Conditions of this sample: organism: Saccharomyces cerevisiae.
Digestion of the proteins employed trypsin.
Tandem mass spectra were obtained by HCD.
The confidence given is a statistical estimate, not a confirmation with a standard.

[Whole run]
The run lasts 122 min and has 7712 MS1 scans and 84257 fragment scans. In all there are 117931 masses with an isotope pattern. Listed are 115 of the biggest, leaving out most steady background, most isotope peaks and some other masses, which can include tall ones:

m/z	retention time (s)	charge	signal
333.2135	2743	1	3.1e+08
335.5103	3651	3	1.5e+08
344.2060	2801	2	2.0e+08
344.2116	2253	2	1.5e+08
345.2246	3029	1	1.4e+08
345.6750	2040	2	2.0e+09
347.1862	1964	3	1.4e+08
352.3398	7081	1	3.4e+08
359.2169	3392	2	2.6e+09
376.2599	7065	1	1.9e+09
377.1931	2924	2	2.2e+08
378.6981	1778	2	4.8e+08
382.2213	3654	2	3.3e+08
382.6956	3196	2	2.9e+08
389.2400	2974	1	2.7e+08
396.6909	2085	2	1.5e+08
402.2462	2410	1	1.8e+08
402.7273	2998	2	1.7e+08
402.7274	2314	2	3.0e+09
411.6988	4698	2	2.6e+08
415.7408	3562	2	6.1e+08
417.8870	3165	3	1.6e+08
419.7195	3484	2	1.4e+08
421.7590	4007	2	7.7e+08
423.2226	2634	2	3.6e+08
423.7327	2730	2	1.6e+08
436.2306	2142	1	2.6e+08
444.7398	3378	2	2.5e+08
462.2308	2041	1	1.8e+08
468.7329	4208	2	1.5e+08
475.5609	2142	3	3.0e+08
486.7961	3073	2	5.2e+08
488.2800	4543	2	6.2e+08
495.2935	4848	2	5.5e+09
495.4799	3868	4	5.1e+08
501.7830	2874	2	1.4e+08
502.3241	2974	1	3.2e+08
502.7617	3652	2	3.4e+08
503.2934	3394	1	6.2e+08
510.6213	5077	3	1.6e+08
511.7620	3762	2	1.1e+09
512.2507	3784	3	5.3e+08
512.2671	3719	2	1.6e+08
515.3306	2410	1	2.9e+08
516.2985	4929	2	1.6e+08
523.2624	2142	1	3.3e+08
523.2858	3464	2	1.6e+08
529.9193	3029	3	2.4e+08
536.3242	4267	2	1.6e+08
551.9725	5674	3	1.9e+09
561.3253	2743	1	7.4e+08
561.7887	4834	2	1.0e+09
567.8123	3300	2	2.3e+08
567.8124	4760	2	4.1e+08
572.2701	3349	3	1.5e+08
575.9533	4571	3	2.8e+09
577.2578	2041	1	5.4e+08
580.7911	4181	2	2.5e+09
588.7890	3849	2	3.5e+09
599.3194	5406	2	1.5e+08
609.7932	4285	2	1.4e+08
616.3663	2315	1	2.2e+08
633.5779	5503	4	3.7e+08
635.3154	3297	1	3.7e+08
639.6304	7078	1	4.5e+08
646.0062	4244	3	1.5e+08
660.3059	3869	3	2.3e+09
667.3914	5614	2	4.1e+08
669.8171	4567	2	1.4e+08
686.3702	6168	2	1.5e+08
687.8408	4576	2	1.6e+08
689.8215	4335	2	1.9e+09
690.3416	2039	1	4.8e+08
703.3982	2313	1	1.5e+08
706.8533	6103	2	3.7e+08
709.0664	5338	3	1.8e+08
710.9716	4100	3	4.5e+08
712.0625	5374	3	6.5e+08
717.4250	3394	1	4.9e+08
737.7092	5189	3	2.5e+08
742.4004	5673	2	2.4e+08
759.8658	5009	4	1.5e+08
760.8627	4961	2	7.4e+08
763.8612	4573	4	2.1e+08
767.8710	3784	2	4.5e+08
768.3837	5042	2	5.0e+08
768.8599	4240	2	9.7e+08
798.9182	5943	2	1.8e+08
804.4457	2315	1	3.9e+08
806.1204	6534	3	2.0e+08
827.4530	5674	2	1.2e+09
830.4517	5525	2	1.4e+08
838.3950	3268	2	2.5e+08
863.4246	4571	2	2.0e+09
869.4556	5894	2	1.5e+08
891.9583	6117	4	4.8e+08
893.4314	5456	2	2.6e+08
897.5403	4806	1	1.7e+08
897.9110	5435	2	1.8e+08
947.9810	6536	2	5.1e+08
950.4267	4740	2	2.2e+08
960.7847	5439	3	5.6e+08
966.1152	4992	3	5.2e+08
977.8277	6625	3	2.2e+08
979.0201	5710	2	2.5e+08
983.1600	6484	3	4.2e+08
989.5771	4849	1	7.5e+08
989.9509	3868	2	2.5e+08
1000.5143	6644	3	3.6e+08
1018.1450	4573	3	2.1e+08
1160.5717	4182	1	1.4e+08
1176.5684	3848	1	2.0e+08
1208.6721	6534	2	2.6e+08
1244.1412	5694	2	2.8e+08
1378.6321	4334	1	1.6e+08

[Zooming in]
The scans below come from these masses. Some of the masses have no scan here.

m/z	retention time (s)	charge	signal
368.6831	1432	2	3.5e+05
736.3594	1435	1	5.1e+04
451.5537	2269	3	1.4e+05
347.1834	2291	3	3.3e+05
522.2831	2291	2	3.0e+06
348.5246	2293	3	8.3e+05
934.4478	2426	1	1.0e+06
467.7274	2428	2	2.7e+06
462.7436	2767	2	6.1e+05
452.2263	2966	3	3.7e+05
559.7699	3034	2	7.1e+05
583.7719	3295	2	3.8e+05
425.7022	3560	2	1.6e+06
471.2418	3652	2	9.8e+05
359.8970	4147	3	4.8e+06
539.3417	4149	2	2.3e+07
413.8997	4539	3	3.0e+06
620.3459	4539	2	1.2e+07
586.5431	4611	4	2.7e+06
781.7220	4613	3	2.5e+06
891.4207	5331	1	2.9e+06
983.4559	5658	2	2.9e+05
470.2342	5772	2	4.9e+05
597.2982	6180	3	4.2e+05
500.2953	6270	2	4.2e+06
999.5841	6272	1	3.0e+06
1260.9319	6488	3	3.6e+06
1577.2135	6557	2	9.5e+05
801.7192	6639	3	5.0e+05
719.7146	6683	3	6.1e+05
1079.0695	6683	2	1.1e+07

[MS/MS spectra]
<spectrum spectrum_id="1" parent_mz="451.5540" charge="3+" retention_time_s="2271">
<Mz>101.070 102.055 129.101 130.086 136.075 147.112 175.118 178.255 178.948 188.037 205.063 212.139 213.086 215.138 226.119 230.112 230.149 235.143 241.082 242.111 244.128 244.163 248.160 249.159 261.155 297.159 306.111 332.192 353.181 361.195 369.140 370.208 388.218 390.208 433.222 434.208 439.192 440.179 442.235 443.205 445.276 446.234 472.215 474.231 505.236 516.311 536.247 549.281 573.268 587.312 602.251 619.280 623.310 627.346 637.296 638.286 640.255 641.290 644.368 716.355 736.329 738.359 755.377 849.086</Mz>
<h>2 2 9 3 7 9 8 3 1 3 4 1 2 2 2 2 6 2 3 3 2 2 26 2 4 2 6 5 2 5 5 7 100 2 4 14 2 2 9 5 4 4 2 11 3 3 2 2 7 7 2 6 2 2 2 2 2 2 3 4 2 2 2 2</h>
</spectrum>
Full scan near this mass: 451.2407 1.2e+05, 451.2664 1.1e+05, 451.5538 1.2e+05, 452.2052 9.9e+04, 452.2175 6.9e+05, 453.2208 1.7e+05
Peaks accounted for:
y1 +K: 147.112
y4 +NQM[Oxidation]: 536.247
y5 +T: 637.296
b4: 474.231
b5 +L: 587.312
b6 +E: 716.355
y1-18: 129.101
y1-17: 130.086
y2-64: 230.149
y5-18: 619.280
a4: 446.234
Q immonium: 101.070
E immonium: 102.055
Leading candidate: TRSELETNQM[Oxidation]K
Reliability: 90%
Other possibilities: none found

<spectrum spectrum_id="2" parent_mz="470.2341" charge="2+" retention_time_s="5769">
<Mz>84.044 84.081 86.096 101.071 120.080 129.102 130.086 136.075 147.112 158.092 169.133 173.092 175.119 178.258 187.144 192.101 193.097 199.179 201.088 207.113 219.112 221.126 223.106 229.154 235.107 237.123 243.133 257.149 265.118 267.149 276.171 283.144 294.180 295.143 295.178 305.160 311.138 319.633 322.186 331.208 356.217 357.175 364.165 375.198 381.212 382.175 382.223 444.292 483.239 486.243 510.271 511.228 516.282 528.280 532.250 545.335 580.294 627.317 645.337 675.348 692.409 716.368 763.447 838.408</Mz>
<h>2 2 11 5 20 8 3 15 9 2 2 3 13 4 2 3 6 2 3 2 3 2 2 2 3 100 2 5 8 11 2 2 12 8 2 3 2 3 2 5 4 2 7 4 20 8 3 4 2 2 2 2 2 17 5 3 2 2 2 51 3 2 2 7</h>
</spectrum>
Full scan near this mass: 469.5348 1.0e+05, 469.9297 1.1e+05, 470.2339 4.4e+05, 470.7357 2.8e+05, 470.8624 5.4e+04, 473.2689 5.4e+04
Peaks accounted for:
y1 +K: 147.112
y2 +F: 294.180
y3 +S: 381.212
y4 +F: 528.280
y5 +F: 675.348
y6 +Y: 838.408
b2 +TY: 265.118
y1-18: 129.102
y1-17: 130.086
y2-18: 276.171
y4-18: 510.271
a2: 237.123
internal FS-28: 207.113
internal FS: 235.107
internal FF-28: 267.149
internal YF-28: 283.144
internal FF: 295.143
internal YF: 311.138
internal FFS-18: 364.165
internal FFS: 382.175
K-17 immonium: 84.081
F immonium: 120.080
Y immonium: 136.075
Leading candidate: TYFFSFK
Reliability: 99%
Other possibilities: none found

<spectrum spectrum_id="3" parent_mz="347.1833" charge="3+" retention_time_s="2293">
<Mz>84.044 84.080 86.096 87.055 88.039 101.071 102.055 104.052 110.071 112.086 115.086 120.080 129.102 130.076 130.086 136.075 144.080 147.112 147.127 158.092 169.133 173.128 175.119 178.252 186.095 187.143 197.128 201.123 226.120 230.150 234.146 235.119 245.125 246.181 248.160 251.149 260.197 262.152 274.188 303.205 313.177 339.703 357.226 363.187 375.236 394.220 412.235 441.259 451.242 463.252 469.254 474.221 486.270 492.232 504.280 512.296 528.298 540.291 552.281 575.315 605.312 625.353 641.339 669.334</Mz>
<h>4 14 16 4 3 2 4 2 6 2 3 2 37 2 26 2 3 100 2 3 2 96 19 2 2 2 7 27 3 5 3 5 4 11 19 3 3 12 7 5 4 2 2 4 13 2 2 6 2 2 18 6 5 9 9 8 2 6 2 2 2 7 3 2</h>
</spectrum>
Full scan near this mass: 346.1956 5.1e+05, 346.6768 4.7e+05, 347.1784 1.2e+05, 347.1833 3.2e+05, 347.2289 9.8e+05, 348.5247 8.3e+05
Peaks accounted for:
y1 +K: 147.112
y2 +L: 260.197
y4 +HM: 528.298
y5 +P: 625.353
y5(2+): 313.177
y8(2+) +GDK: 463.252
y1-18: 129.102
y1-17: 130.086
a1: 87.055
K-17 immonium: 84.080
L/I immonium: 86.096
D immonium: 88.039
M immonium: 104.052
H immonium: 110.071
Leading candidate: NGDKPHMLK
Reliability: 99%
Other possibilities: none found

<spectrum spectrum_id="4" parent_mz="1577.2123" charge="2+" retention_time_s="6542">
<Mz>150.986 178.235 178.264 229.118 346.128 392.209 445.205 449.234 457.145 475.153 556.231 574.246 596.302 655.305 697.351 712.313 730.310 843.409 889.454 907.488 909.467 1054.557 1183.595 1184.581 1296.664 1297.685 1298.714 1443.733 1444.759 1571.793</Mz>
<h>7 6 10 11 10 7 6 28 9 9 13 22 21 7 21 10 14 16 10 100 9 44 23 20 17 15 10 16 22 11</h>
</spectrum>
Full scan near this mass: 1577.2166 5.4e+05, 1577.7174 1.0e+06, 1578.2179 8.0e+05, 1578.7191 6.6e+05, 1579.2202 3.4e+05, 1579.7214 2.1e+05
Peaks accounted for: no assignments
Leading candidate: no reliable match

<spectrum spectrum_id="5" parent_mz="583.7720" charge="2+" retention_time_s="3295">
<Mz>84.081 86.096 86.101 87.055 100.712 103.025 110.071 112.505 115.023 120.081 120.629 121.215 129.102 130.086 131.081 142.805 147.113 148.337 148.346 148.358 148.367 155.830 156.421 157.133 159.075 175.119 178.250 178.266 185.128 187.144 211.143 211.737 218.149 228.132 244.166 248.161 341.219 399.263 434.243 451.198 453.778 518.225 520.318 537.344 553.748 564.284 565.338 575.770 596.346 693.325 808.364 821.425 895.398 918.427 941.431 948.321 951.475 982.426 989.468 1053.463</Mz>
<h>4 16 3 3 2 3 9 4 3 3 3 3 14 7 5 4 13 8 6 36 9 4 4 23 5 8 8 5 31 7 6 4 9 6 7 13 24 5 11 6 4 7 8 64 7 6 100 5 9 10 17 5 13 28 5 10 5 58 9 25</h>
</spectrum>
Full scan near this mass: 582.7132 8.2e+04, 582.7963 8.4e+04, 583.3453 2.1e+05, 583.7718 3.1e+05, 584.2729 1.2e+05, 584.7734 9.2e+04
Peaks accounted for:
y1 +R: 175.119
y3 +M[Oxidation]E: 451.198
y4 +L: 564.284
y5 +E: 693.325
y6 +D: 808.364
y7 +S: 895.398
y8 +S: 982.426
y9 +A: 1053.463
b2 +IA: 185.128
y8-64: 918.427
y9-18(2+): 518.225
a2: 157.133
a3: 244.166
L/I immonium: 86.096
Leading candidate: IASSDELM[Oxidation]ER
Reliability: 99%
Other possibilities: none found

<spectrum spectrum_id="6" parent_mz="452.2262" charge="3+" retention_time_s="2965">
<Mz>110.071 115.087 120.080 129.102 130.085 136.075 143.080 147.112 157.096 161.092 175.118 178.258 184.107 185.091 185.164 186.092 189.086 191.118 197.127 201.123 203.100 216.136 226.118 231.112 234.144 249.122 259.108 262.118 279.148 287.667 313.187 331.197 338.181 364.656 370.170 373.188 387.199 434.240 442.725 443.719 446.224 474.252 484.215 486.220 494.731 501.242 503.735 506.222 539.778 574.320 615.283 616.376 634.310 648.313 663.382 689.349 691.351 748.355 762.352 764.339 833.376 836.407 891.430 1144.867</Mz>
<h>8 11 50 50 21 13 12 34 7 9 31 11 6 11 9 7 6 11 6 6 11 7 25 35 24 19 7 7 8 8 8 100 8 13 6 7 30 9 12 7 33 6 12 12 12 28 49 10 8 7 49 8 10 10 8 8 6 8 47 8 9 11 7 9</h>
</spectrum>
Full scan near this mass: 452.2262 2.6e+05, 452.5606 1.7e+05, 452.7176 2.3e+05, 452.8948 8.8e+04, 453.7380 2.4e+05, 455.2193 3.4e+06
Peaks accounted for:
y1 +K: 147.112
y2 +S: 234.144
y3 +P: 331.197
y4 +D: 446.224
y5 +K: 574.320
y5(2+): 287.667
y6 +D: 689.349
y7 +F: 836.407
y9(2+) +NK: 539.778
y1-18: 129.102
y1-17: 130.085
y2-18: 216.136
y3-18: 313.187
y3-18(2+): 157.096
y5-17(2+): 279.148
y8-17(2+): 474.252
b2-18: 259.108
b4-18: 501.242
b5-18: 648.313
b7-18: 891.430
b8-18(2+): 503.735
a2: 249.122
internal PS: 185.091
internal FN: 262.118
internal FDKD: 506.222
F immonium: 120.080
Leading candidate: EFNKFDKDPSK
Reliability: 99%
Other possibilities: none found

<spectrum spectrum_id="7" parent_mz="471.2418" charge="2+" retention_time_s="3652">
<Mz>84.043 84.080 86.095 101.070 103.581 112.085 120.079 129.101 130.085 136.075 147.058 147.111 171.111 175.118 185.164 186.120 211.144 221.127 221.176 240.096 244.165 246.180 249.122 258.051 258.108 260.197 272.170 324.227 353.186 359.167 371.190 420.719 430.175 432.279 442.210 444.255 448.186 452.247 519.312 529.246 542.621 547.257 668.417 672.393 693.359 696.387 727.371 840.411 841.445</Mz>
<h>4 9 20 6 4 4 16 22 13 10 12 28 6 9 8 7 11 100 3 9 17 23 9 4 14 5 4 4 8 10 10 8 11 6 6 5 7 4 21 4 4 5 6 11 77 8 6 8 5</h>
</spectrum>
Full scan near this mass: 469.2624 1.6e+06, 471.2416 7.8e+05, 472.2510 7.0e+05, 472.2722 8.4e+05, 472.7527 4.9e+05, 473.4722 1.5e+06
Peaks accounted for:
y1 +K: 147.111
y2 +V: 246.180
y4 +SV: 432.279
y5 +S: 519.312
y6 +C[+71.0371]: 693.359
y7(2+) +F: 420.719
b2 +TF: 249.122
y1-18: 129.101
y1-17: 130.085
a2: 221.127
internal C[+71.0371]SSV: 448.186
K-17 immonium: 84.080
F immonium: 120.079
Leading candidate: TFC[+71.0371]SSVVK
Reliability: 90%
Other possibilities: none found

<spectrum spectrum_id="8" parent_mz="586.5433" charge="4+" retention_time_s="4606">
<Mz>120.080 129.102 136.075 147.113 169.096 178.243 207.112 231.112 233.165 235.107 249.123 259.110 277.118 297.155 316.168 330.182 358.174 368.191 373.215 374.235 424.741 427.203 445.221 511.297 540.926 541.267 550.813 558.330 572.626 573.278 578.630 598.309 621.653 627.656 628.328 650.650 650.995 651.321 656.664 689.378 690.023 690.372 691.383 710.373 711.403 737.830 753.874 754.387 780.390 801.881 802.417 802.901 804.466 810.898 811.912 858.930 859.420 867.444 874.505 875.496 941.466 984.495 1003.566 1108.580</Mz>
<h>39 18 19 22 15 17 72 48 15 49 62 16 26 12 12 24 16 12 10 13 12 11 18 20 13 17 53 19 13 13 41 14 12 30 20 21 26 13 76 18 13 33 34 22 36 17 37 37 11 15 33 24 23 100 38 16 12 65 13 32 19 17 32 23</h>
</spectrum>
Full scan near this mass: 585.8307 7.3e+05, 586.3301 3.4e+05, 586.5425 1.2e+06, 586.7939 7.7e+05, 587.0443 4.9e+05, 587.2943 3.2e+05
Peaks accounted for:
y1 +K: 147.113
y3 +NI: 374.235
y4 +H: 511.297
y6 +TV: 711.403
y7(2+) +H: 424.741
y9 +PY: 1108.580
y10(2+) +S: 598.309
y12(2+) +SH: 710.373
y13(2+) +S: 753.874
y14(2+) +N: 810.898
y14(3+): 540.926
y15(2+) +L: 867.444
y15(3+): 578.630
y16(3+) +F: 627.656
y17(2+) +S: 984.495
y17(3+): 656.664
b2 +EF: 277.118
y1-18: 129.102
y14-18(2+): 801.881
y15-17(2+): 858.930
b2-18: 259.110
b3-18: 358.174
a2: 249.123
internal SF-28: 207.112
internal SF: 235.107
F immonium: 120.080
Y immonium: 136.075
Leading candidate: EFVSFLNSSHSPYHTVHNIK
Reliability: 99%
Other possibilities: none found

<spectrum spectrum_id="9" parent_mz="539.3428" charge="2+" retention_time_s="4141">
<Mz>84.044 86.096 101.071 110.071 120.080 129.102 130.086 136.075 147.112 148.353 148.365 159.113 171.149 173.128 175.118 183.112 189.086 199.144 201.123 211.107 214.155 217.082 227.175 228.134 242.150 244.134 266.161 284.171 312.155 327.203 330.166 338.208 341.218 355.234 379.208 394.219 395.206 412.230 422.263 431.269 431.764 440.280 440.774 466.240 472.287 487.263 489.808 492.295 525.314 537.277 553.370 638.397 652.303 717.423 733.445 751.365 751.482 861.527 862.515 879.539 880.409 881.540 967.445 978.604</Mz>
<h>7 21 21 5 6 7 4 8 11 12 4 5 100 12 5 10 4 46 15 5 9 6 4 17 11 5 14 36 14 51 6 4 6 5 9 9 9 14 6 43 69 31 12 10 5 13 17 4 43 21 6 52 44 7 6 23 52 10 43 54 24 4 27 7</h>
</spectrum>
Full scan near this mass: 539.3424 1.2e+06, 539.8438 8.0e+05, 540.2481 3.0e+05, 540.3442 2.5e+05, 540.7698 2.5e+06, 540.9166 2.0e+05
Peaks accounted for:
y1 +K: 147.112
y2 +H: 284.171
y3 +Q: 412.230
y4 +L: 525.314
y5 +I: 638.397
y6 +L: 751.482
y7 +Q: 879.539
y8 +V: 978.604
y8(2+): 489.808
b2 +VV: 199.144
b3 +Q: 327.203
b5 +LI: 553.370
y1-18: 129.102
y1-17: 130.086
y2-18: 266.161
y3-18: 394.219
y3-17: 395.206
y7-17: 862.515
y7-17(2+): 431.764
a2: 171.149
internal QL-28: 214.155
internal LI: 227.175
internal VQ: 228.134
internal QL: 242.150
internal VQL: 341.218
internal QLI: 355.234
internal LQH: 379.208
internal ILQH: 492.295
Q-17 immonium: 84.044
L/I immonium: 86.096
Q immonium: 101.071
H immonium: 110.071
Leading candidate: VVQLILQHK
Reliability: 99%
Other possibilities: none found

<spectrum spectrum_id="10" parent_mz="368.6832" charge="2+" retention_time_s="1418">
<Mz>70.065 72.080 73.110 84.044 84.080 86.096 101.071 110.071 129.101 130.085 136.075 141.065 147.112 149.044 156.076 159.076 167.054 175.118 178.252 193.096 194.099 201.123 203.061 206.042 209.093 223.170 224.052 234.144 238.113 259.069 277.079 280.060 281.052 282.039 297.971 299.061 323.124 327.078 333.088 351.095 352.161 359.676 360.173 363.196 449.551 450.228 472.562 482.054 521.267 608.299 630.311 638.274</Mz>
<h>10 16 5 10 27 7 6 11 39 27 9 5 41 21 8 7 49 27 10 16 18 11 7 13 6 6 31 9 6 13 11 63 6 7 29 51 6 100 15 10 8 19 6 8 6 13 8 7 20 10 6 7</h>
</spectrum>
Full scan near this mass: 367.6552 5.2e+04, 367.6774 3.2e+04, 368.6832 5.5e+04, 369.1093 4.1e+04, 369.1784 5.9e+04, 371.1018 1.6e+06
Peaks accounted for:
y1 +R: 175.118
y3 +ST: 363.196
y4 +S: 450.228
y5 +A: 521.267
y6 +S: 608.299
a1: 101.071
precursor-18(2+): 359.676
precursor-17(2+): 360.173
Q-17 immonium: 84.044
Leading candidate: QSASSTR
Reliability: 90%
Other possibilities: none found

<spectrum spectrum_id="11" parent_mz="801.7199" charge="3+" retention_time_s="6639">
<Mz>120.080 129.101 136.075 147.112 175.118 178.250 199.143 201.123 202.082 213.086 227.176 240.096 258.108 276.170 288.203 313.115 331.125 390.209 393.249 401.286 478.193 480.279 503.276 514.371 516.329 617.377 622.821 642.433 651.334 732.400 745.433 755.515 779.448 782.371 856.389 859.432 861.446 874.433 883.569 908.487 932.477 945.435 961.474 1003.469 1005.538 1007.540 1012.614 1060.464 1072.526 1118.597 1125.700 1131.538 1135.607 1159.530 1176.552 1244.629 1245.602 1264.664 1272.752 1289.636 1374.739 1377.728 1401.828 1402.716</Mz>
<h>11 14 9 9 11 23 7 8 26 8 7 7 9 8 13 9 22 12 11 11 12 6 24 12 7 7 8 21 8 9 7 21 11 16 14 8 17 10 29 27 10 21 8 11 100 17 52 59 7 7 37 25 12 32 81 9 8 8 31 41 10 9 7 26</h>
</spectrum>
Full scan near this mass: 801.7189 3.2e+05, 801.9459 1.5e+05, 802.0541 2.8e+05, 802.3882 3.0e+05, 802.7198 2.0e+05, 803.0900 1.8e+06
Peaks accounted for:
y1 +K: 147.112
y3 +FV: 393.249
y5 +EE: 651.334
y6 +M: 782.371
y7 +Y: 945.435
y8 +D: 1060.464
y9 +V: 1159.530
b2 +FK: 276.170
b8: 874.433
b9 +E: 1003.469
b10 +Q: 1131.538
b11 +L: 1244.629
y1-18: 129.101
F immonium: 120.080
Y immonium: 136.075
Leading candidate: FKAPDESVEQLVDYMEEFVK
Reliability: 99%
Other possibilities: none found
Likely co-fragmented peptide: NSEFLEQLQLLLR, charge 2, m/z 801.95; its peaks: y1 175.118, b2 202.082, y2 288.203, b3 331.125, y3 401.286, b4 478.193, y4 514.371, y5 642.433, y6 755.515, y7 883.569, y8 1012.614, y9 1125.700

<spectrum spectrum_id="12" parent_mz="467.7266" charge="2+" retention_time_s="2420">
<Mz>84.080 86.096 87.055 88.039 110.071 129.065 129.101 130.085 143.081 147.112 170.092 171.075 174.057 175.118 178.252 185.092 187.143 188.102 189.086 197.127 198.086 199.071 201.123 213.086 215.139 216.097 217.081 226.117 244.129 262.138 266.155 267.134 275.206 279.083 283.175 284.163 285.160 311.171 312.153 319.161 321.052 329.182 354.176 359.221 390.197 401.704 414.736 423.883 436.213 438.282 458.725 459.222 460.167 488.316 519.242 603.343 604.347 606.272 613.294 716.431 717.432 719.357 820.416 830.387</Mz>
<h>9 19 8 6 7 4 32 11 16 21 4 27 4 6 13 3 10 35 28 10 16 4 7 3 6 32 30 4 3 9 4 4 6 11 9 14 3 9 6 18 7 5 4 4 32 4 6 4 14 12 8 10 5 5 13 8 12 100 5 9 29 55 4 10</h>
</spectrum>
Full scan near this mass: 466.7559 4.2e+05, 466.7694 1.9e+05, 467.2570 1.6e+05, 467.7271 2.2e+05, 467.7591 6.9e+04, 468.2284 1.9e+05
Peaks accounted for:
y1 +K: 147.112
y2 +D: 262.138
y3 +G: 319.161
y4 +A: 390.197
y5 +E: 519.242
y6 +S: 606.272
y7 +I: 719.357
y8 +T: 820.416
b2 +NT: 216.097
b3 +I: 329.182
y1-18: 129.101
y1-17: 130.085
y2-18: 244.129
y8-18(2+): 401.704
b2-18: 198.086
b2-17: 199.071
b3-18: 311.171
b3-17: 312.153
a1: 87.055
a2: 188.102
precursor-18(2+): 458.725
precursor-17(2+): 459.222
internal AG: 129.065
internal TI-28: 187.143
internal SE-28: 189.086
internal TI-18: 197.127
internal IS: 201.123
internal TI: 215.139
internal SE: 217.081
K-17 immonium: 84.080
L/I immonium: 86.096
D immonium: 88.039
Leading candidate: NTISEAGDK
Reliability: 99%
Other possibilities: none found

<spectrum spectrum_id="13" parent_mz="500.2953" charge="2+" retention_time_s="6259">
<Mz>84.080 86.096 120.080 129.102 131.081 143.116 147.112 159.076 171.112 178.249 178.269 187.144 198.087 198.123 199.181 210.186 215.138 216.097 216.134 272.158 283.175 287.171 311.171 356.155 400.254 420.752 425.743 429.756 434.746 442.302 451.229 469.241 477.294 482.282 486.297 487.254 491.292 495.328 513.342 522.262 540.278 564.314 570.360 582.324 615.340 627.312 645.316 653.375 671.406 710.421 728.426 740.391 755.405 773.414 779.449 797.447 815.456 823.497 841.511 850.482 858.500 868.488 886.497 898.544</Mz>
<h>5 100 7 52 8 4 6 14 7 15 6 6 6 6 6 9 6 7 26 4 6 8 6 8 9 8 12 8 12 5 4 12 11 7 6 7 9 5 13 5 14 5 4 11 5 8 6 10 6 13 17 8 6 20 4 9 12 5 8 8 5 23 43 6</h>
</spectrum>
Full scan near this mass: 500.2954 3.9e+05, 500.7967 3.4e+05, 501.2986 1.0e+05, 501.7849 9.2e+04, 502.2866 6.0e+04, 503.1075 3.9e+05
Peaks accounted for:
y5: 487.254
y7 +SA: 645.316
y8 +K: 773.414
y9 +I: 886.497
b4: 442.302
b5 +A: 513.342
b9: 868.488
b9(2+): 434.746
y5-18: 469.241
y6-18: 540.278
y7-18: 627.312
y8-18: 755.405
b5-18: 495.328
b9-18: 850.482
b9-18(2+): 425.743
a2: 199.181
precursor-18(2+): 491.292
internal SA-28: 131.081
internal SA: 159.076
internal KS-18: 198.123
internal KS: 216.134
internal KSA: 287.171
internal SPGN: 356.155
internal IKSA: 400.254
K-17 immonium: 84.080
L/I immonium: 86.096
Leading candidate: LIKSASPGNI
Reliability: 99%
Other possibilities: none found

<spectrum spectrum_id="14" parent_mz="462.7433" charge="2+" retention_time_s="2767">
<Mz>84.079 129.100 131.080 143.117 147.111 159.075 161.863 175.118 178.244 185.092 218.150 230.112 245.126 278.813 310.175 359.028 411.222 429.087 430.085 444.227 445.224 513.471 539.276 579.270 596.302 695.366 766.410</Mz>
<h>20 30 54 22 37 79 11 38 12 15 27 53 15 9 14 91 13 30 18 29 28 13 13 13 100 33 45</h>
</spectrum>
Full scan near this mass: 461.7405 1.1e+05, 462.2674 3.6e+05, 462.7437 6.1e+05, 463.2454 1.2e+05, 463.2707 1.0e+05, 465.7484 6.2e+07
Peaks accounted for:
y1 +K: 147.111
y2 +Y: 310.175
y3 +T: 411.222
y5 +GA: 539.276
y6 +G: 596.302
y7 +V: 695.366
y8 +A: 766.410
b2 +SA: 159.075
b3 +A: 230.112
y1-18: 129.100
y6-17: 579.270
a2: 131.080
K-17 immonium: 84.079
Leading candidate: SAAVGGATYK
Reliability: 99%
Other possibilities: none found

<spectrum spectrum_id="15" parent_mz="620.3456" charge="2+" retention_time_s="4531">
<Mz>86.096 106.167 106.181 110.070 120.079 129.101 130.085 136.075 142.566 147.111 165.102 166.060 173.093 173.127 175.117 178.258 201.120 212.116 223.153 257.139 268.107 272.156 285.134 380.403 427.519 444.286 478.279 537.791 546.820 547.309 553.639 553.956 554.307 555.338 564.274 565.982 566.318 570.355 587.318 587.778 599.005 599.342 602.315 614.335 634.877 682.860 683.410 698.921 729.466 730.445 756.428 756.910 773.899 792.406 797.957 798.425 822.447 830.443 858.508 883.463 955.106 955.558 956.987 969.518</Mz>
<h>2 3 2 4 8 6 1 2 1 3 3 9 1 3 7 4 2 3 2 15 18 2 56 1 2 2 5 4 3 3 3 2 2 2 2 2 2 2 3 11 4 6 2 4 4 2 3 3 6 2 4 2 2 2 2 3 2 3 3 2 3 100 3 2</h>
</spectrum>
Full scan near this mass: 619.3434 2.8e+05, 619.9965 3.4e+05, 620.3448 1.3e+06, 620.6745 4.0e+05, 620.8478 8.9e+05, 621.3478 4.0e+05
Peaks accounted for:
y1 +R: 175.117
y6: 729.466
y7 +E: 858.508
y8 +P: 955.558
y8(2+): 478.279
y9(2+) +H: 546.820
b2 +FH: 285.134
a2: 257.139
L/I immonium: 86.096
H immonium: 110.070
F immonium: 120.079
Leading candidate: FHPESQLLLR
Reliability: 98%
Other possibilities: none found

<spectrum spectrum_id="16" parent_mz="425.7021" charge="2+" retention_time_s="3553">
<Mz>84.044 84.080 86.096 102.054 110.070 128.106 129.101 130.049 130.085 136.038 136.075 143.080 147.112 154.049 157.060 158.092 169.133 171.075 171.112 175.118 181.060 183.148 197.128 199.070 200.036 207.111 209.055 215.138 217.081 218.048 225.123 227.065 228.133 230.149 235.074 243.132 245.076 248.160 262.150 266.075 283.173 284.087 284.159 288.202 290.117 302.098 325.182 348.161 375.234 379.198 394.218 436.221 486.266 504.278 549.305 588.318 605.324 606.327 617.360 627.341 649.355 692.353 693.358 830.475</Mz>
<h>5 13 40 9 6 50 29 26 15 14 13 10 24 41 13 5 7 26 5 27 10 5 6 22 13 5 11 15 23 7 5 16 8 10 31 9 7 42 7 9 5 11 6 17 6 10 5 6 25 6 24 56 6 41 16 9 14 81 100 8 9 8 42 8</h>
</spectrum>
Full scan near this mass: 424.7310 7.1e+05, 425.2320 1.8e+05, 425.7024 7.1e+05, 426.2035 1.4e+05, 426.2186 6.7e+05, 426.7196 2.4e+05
Peaks accounted for:
y1 +K: 147.112
y2 +T: 248.160
y3 +M: 379.198
y4 +G: 436.221
y5 +I: 549.305
y6 +G: 606.327
y7 +S: 693.358
b2 +[Acetyl]-DS: 245.076
b3 +G: 302.098
y1-18: 129.101
y1-17: 130.085
y2-18: 230.149
y6-18: 588.318
b2-18: 227.065
b3-18: 284.087
a1: 130.049
a2: 217.081
internal GIG: 228.133
internal GMT: 290.117
K-17 immonium: 84.080
L/I immonium: 86.096
Leading candidate: [Acetyl]-DSGIGMTK
Reliability: 85%
Other possibilities: none found

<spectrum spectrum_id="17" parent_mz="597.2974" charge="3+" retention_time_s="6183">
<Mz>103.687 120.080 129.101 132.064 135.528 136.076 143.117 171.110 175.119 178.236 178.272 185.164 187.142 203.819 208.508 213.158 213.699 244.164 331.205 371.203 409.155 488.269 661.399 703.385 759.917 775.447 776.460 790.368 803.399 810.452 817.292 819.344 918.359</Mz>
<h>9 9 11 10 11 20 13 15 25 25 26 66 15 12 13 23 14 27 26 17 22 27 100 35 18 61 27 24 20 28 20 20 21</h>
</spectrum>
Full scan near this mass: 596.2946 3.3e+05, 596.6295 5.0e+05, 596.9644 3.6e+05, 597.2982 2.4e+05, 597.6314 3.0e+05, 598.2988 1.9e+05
Peaks accounted for: no assignments
Leading candidate: none found

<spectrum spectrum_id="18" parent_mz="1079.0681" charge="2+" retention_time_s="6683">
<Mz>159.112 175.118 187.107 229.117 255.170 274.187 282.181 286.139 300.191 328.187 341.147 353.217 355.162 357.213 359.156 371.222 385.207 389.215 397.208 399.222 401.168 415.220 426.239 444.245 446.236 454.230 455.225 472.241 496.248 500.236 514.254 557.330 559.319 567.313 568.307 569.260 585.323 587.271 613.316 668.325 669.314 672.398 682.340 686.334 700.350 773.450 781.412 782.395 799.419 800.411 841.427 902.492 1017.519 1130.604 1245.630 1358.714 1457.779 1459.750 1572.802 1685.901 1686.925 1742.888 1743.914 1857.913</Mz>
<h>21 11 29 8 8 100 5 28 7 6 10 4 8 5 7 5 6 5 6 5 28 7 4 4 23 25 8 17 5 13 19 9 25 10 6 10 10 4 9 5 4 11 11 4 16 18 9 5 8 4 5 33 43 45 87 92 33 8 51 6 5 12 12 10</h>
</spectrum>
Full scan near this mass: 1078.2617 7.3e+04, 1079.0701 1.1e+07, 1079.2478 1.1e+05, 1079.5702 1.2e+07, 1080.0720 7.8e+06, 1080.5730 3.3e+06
Peaks accounted for:
y1 +R: 175.118
y2 +V: 274.187
y3 +D: 389.215
y4 +G: 446.236
y5 +L: 559.319
y6 +I: 672.398
y7 +T: 773.450
y8 +E: 902.492
y9 +D: 1017.519
y10 +L: 1130.604
y11 +D: 1245.630
y12 +L: 1358.714
y13 +V: 1457.779
y14 +D: 1572.802
y15 +L: 1685.901
b2 +SV: 187.107
b3 +I: 300.191
b4 +D: 415.220
b5 +G: 472.241
b6 +L: 585.323
b7 +D: 700.350
b8 +V: 799.419
b3-18: 282.181
b4-18: 397.208
b5-18: 454.230
b6-18: 567.313
b7-18: 682.340
b8-18: 781.412
a2: 159.112
a5: 444.245
a6: 557.330
internal ID: 229.117
internal IDG: 286.139
internal VID: 328.187
internal VIDG: 385.207
internal IDGL: 399.222
internal DGLD: 401.168
Leading candidate: SVIDGLDVLDLDETILGDVR
Reliability: 99%
Other possibilities: none found

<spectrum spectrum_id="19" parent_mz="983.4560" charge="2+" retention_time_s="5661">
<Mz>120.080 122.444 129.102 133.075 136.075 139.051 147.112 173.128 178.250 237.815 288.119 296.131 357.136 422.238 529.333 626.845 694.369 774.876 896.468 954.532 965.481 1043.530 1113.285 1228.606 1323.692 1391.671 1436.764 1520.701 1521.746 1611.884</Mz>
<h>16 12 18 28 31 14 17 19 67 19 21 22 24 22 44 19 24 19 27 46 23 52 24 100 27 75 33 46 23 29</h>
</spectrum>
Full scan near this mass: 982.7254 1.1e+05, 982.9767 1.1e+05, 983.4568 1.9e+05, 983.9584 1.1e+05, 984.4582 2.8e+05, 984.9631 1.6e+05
Peaks accounted for:
y5: 694.369
y7 +TT: 896.468
y8 +F: 1043.530
y10 +GQ: 1228.606
y11 +Y: 1391.671
y12 +E: 1520.701
b3 +TDA: 288.119
b4-18: 357.136
F immonium: 120.080
Y immonium: 136.075
Leading candidate: TDASAEYGQFTTC[+71.0371]FVVR
Reliability: 90%
Other possibilities: none found

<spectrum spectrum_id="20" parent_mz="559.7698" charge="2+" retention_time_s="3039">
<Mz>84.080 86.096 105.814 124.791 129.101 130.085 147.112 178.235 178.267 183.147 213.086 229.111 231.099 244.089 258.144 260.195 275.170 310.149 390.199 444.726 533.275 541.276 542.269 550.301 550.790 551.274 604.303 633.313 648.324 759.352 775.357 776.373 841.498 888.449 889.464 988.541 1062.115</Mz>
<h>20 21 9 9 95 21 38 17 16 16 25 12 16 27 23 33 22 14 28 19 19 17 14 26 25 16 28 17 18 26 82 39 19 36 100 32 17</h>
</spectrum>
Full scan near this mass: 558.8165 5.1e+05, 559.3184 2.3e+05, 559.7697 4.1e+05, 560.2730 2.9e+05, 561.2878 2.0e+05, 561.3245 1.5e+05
Peaks accounted for:
y1 +K: 147.112
y2 +Q: 275.170
y3 +D: 390.199
y5 +DV: 604.303
y7 +GN: 775.357
y8 +L: 888.449
y8(2+): 444.726
b2 +ET: 231.099
y1-18: 129.101
y1-17: 130.085
y2-17: 258.144
b2-18: 213.086
K-17 immonium: 84.080
L/I immonium: 86.096
Leading candidate: ETLGNDVDQK
Reliability: 99%
Other possibilities: none found

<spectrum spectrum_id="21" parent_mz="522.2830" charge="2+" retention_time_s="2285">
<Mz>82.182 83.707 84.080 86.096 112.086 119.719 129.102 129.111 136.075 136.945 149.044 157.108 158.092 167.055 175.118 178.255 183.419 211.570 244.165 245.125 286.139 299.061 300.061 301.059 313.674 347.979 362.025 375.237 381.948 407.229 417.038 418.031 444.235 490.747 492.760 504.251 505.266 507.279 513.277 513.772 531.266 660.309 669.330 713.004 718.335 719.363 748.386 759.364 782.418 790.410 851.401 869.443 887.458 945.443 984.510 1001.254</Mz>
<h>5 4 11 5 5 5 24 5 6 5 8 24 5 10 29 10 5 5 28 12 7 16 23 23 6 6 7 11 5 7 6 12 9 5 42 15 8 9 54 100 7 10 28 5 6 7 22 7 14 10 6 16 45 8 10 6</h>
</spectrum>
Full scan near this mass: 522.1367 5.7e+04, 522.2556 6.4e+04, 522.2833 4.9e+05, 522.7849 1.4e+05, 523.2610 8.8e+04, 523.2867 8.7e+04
Peaks accounted for:
y1 +R: 175.118
y3 +IS: 375.237
y7: 719.363
y8 +A: 790.410
y9 +P: 887.458
y9(2+): 444.235
b7: 669.330
b8 +I: 782.418
b9 +S: 869.443
y1-18: 157.108
y1-17: 158.092
y2-17: 245.125
precursor-18(2+): 513.277
precursor-17(2+): 513.772
L/I immonium: 86.096
R-17 immonium: 112.086
Leading candidate: RPASGAEISR
Reliability: 99%
Other possibilities: none found

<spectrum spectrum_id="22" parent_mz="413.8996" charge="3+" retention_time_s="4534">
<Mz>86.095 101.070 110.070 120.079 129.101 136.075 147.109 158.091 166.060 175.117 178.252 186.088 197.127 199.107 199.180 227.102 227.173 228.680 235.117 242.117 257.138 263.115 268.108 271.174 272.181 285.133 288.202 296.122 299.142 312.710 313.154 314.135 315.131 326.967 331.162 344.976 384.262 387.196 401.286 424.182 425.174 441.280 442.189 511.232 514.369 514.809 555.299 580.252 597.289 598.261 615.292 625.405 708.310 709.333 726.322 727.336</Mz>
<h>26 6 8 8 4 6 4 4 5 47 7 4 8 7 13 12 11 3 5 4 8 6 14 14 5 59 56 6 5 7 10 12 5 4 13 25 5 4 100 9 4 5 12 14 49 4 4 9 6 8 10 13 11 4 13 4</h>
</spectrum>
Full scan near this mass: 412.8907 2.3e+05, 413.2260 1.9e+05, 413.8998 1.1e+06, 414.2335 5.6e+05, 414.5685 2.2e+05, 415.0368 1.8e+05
Peaks accounted for:
y1 +R: 175.117
y2 +L: 288.202
y3 +L: 401.286
y4 +L: 514.369
b2 +FH: 285.133
b4 +PE: 511.232
b5 +S: 598.261
b6 +Q: 726.322
y1-17: 158.091
y2-17: 271.174
y3-17: 384.262
y5-17: 625.405
b5-18: 580.252
b6-18: 708.310
a2: 257.138
internal PE-28: 199.107
internal LL-28: 199.180
internal PE: 227.102
internal LL: 227.173
internal HP: 235.117
internal PES-18: 296.122
internal PES: 314.135
internal PESQ: 442.189
L/I immonium: 86.095
Q immonium: 101.070
H immonium: 110.070
F immonium: 120.079
Leading candidate: FHPESQLLLR
Reliability: 99%
Other possibilities: none found

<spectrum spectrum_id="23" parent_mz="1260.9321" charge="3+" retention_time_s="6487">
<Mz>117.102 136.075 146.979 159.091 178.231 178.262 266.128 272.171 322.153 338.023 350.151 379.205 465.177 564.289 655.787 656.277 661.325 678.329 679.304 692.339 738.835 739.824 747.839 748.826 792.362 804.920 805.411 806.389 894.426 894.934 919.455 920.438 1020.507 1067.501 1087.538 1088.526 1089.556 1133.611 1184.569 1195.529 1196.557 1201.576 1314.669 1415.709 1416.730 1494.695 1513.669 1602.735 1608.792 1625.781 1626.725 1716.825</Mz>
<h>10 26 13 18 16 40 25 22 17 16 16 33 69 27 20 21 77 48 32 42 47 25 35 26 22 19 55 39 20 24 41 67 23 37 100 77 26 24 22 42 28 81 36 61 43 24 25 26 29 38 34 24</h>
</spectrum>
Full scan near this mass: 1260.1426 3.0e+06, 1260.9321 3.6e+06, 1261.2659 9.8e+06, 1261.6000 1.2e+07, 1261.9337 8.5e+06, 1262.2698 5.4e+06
Peaks accounted for:
y5: 661.325
y9: 1087.538
y10 +N: 1201.576
y11 +L: 1314.669
y12 +T: 1415.709
y26(2+): 1608.792
b6: 678.329
b7 +N: 792.362
b8 +Q: 920.438
b9 +F: 1067.501
b10 +Q: 1195.529
b11(2+) +D: 655.787
b14 +TTI: 1625.781
y6-17(2+): 379.205
y10-17: 1184.569
y15-18(2+): 894.934
b13-18(2+): 747.839
internal YW-28: 322.153
internal YW: 350.151
internal YWD: 465.177
internal PESIHQ: 692.339
Y immonium: 136.075
W immonium: 159.091
Leading candidate: DPQSHLNQFQDTTIYWDYLTLNPESIHQITY
Reliability: 90%
Other possibilities: none found

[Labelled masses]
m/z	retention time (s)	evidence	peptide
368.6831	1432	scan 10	QSASSTR
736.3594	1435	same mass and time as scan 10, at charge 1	QSASSTR
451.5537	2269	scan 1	TRSELETNQM[Oxidation]K
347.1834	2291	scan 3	NGDKPHMLK
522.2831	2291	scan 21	RPASGAEISR
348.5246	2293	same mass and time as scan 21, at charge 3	RPASGAEISR
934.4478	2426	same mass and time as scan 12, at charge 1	NTISEAGDK
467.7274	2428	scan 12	NTISEAGDK
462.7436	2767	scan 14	SAAVGGATYK
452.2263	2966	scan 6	EFNKFDKDPSK
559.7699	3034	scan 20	ETLGNDVDQK
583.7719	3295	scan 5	IASSDELM[Oxidation]ER
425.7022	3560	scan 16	[Acetyl]-DSGIGMTK
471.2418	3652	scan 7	TFC[+71.0371]SSVVK
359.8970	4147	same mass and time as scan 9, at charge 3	VVQLILQHK
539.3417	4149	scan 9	VVQLILQHK
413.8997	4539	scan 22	FHPESQLLLR
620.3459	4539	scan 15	FHPESQLLLR
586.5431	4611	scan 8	EFVSFLNSSHSPYHTVHNIK
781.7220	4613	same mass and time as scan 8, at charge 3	EFVSFLNSSHSPYHTVHNIK
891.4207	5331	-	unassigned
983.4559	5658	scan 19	TDASAEYGQFTTC[+71.0371]FVVR
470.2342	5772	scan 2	TYFFSFK
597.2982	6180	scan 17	unassigned
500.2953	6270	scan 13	LIKSASPGNI
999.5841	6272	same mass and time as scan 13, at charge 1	LIKSASPGNI
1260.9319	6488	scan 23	DPQSHLNQFQDTTIYWDYLTLNPESIHQITY
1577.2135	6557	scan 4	unassigned
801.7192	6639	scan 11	FKAPDESVEQLVDYMEEFVK
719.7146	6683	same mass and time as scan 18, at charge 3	SVIDGLDVLDLDETILGDVR
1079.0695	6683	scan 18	SVIDGLDVLDLDETILGDVR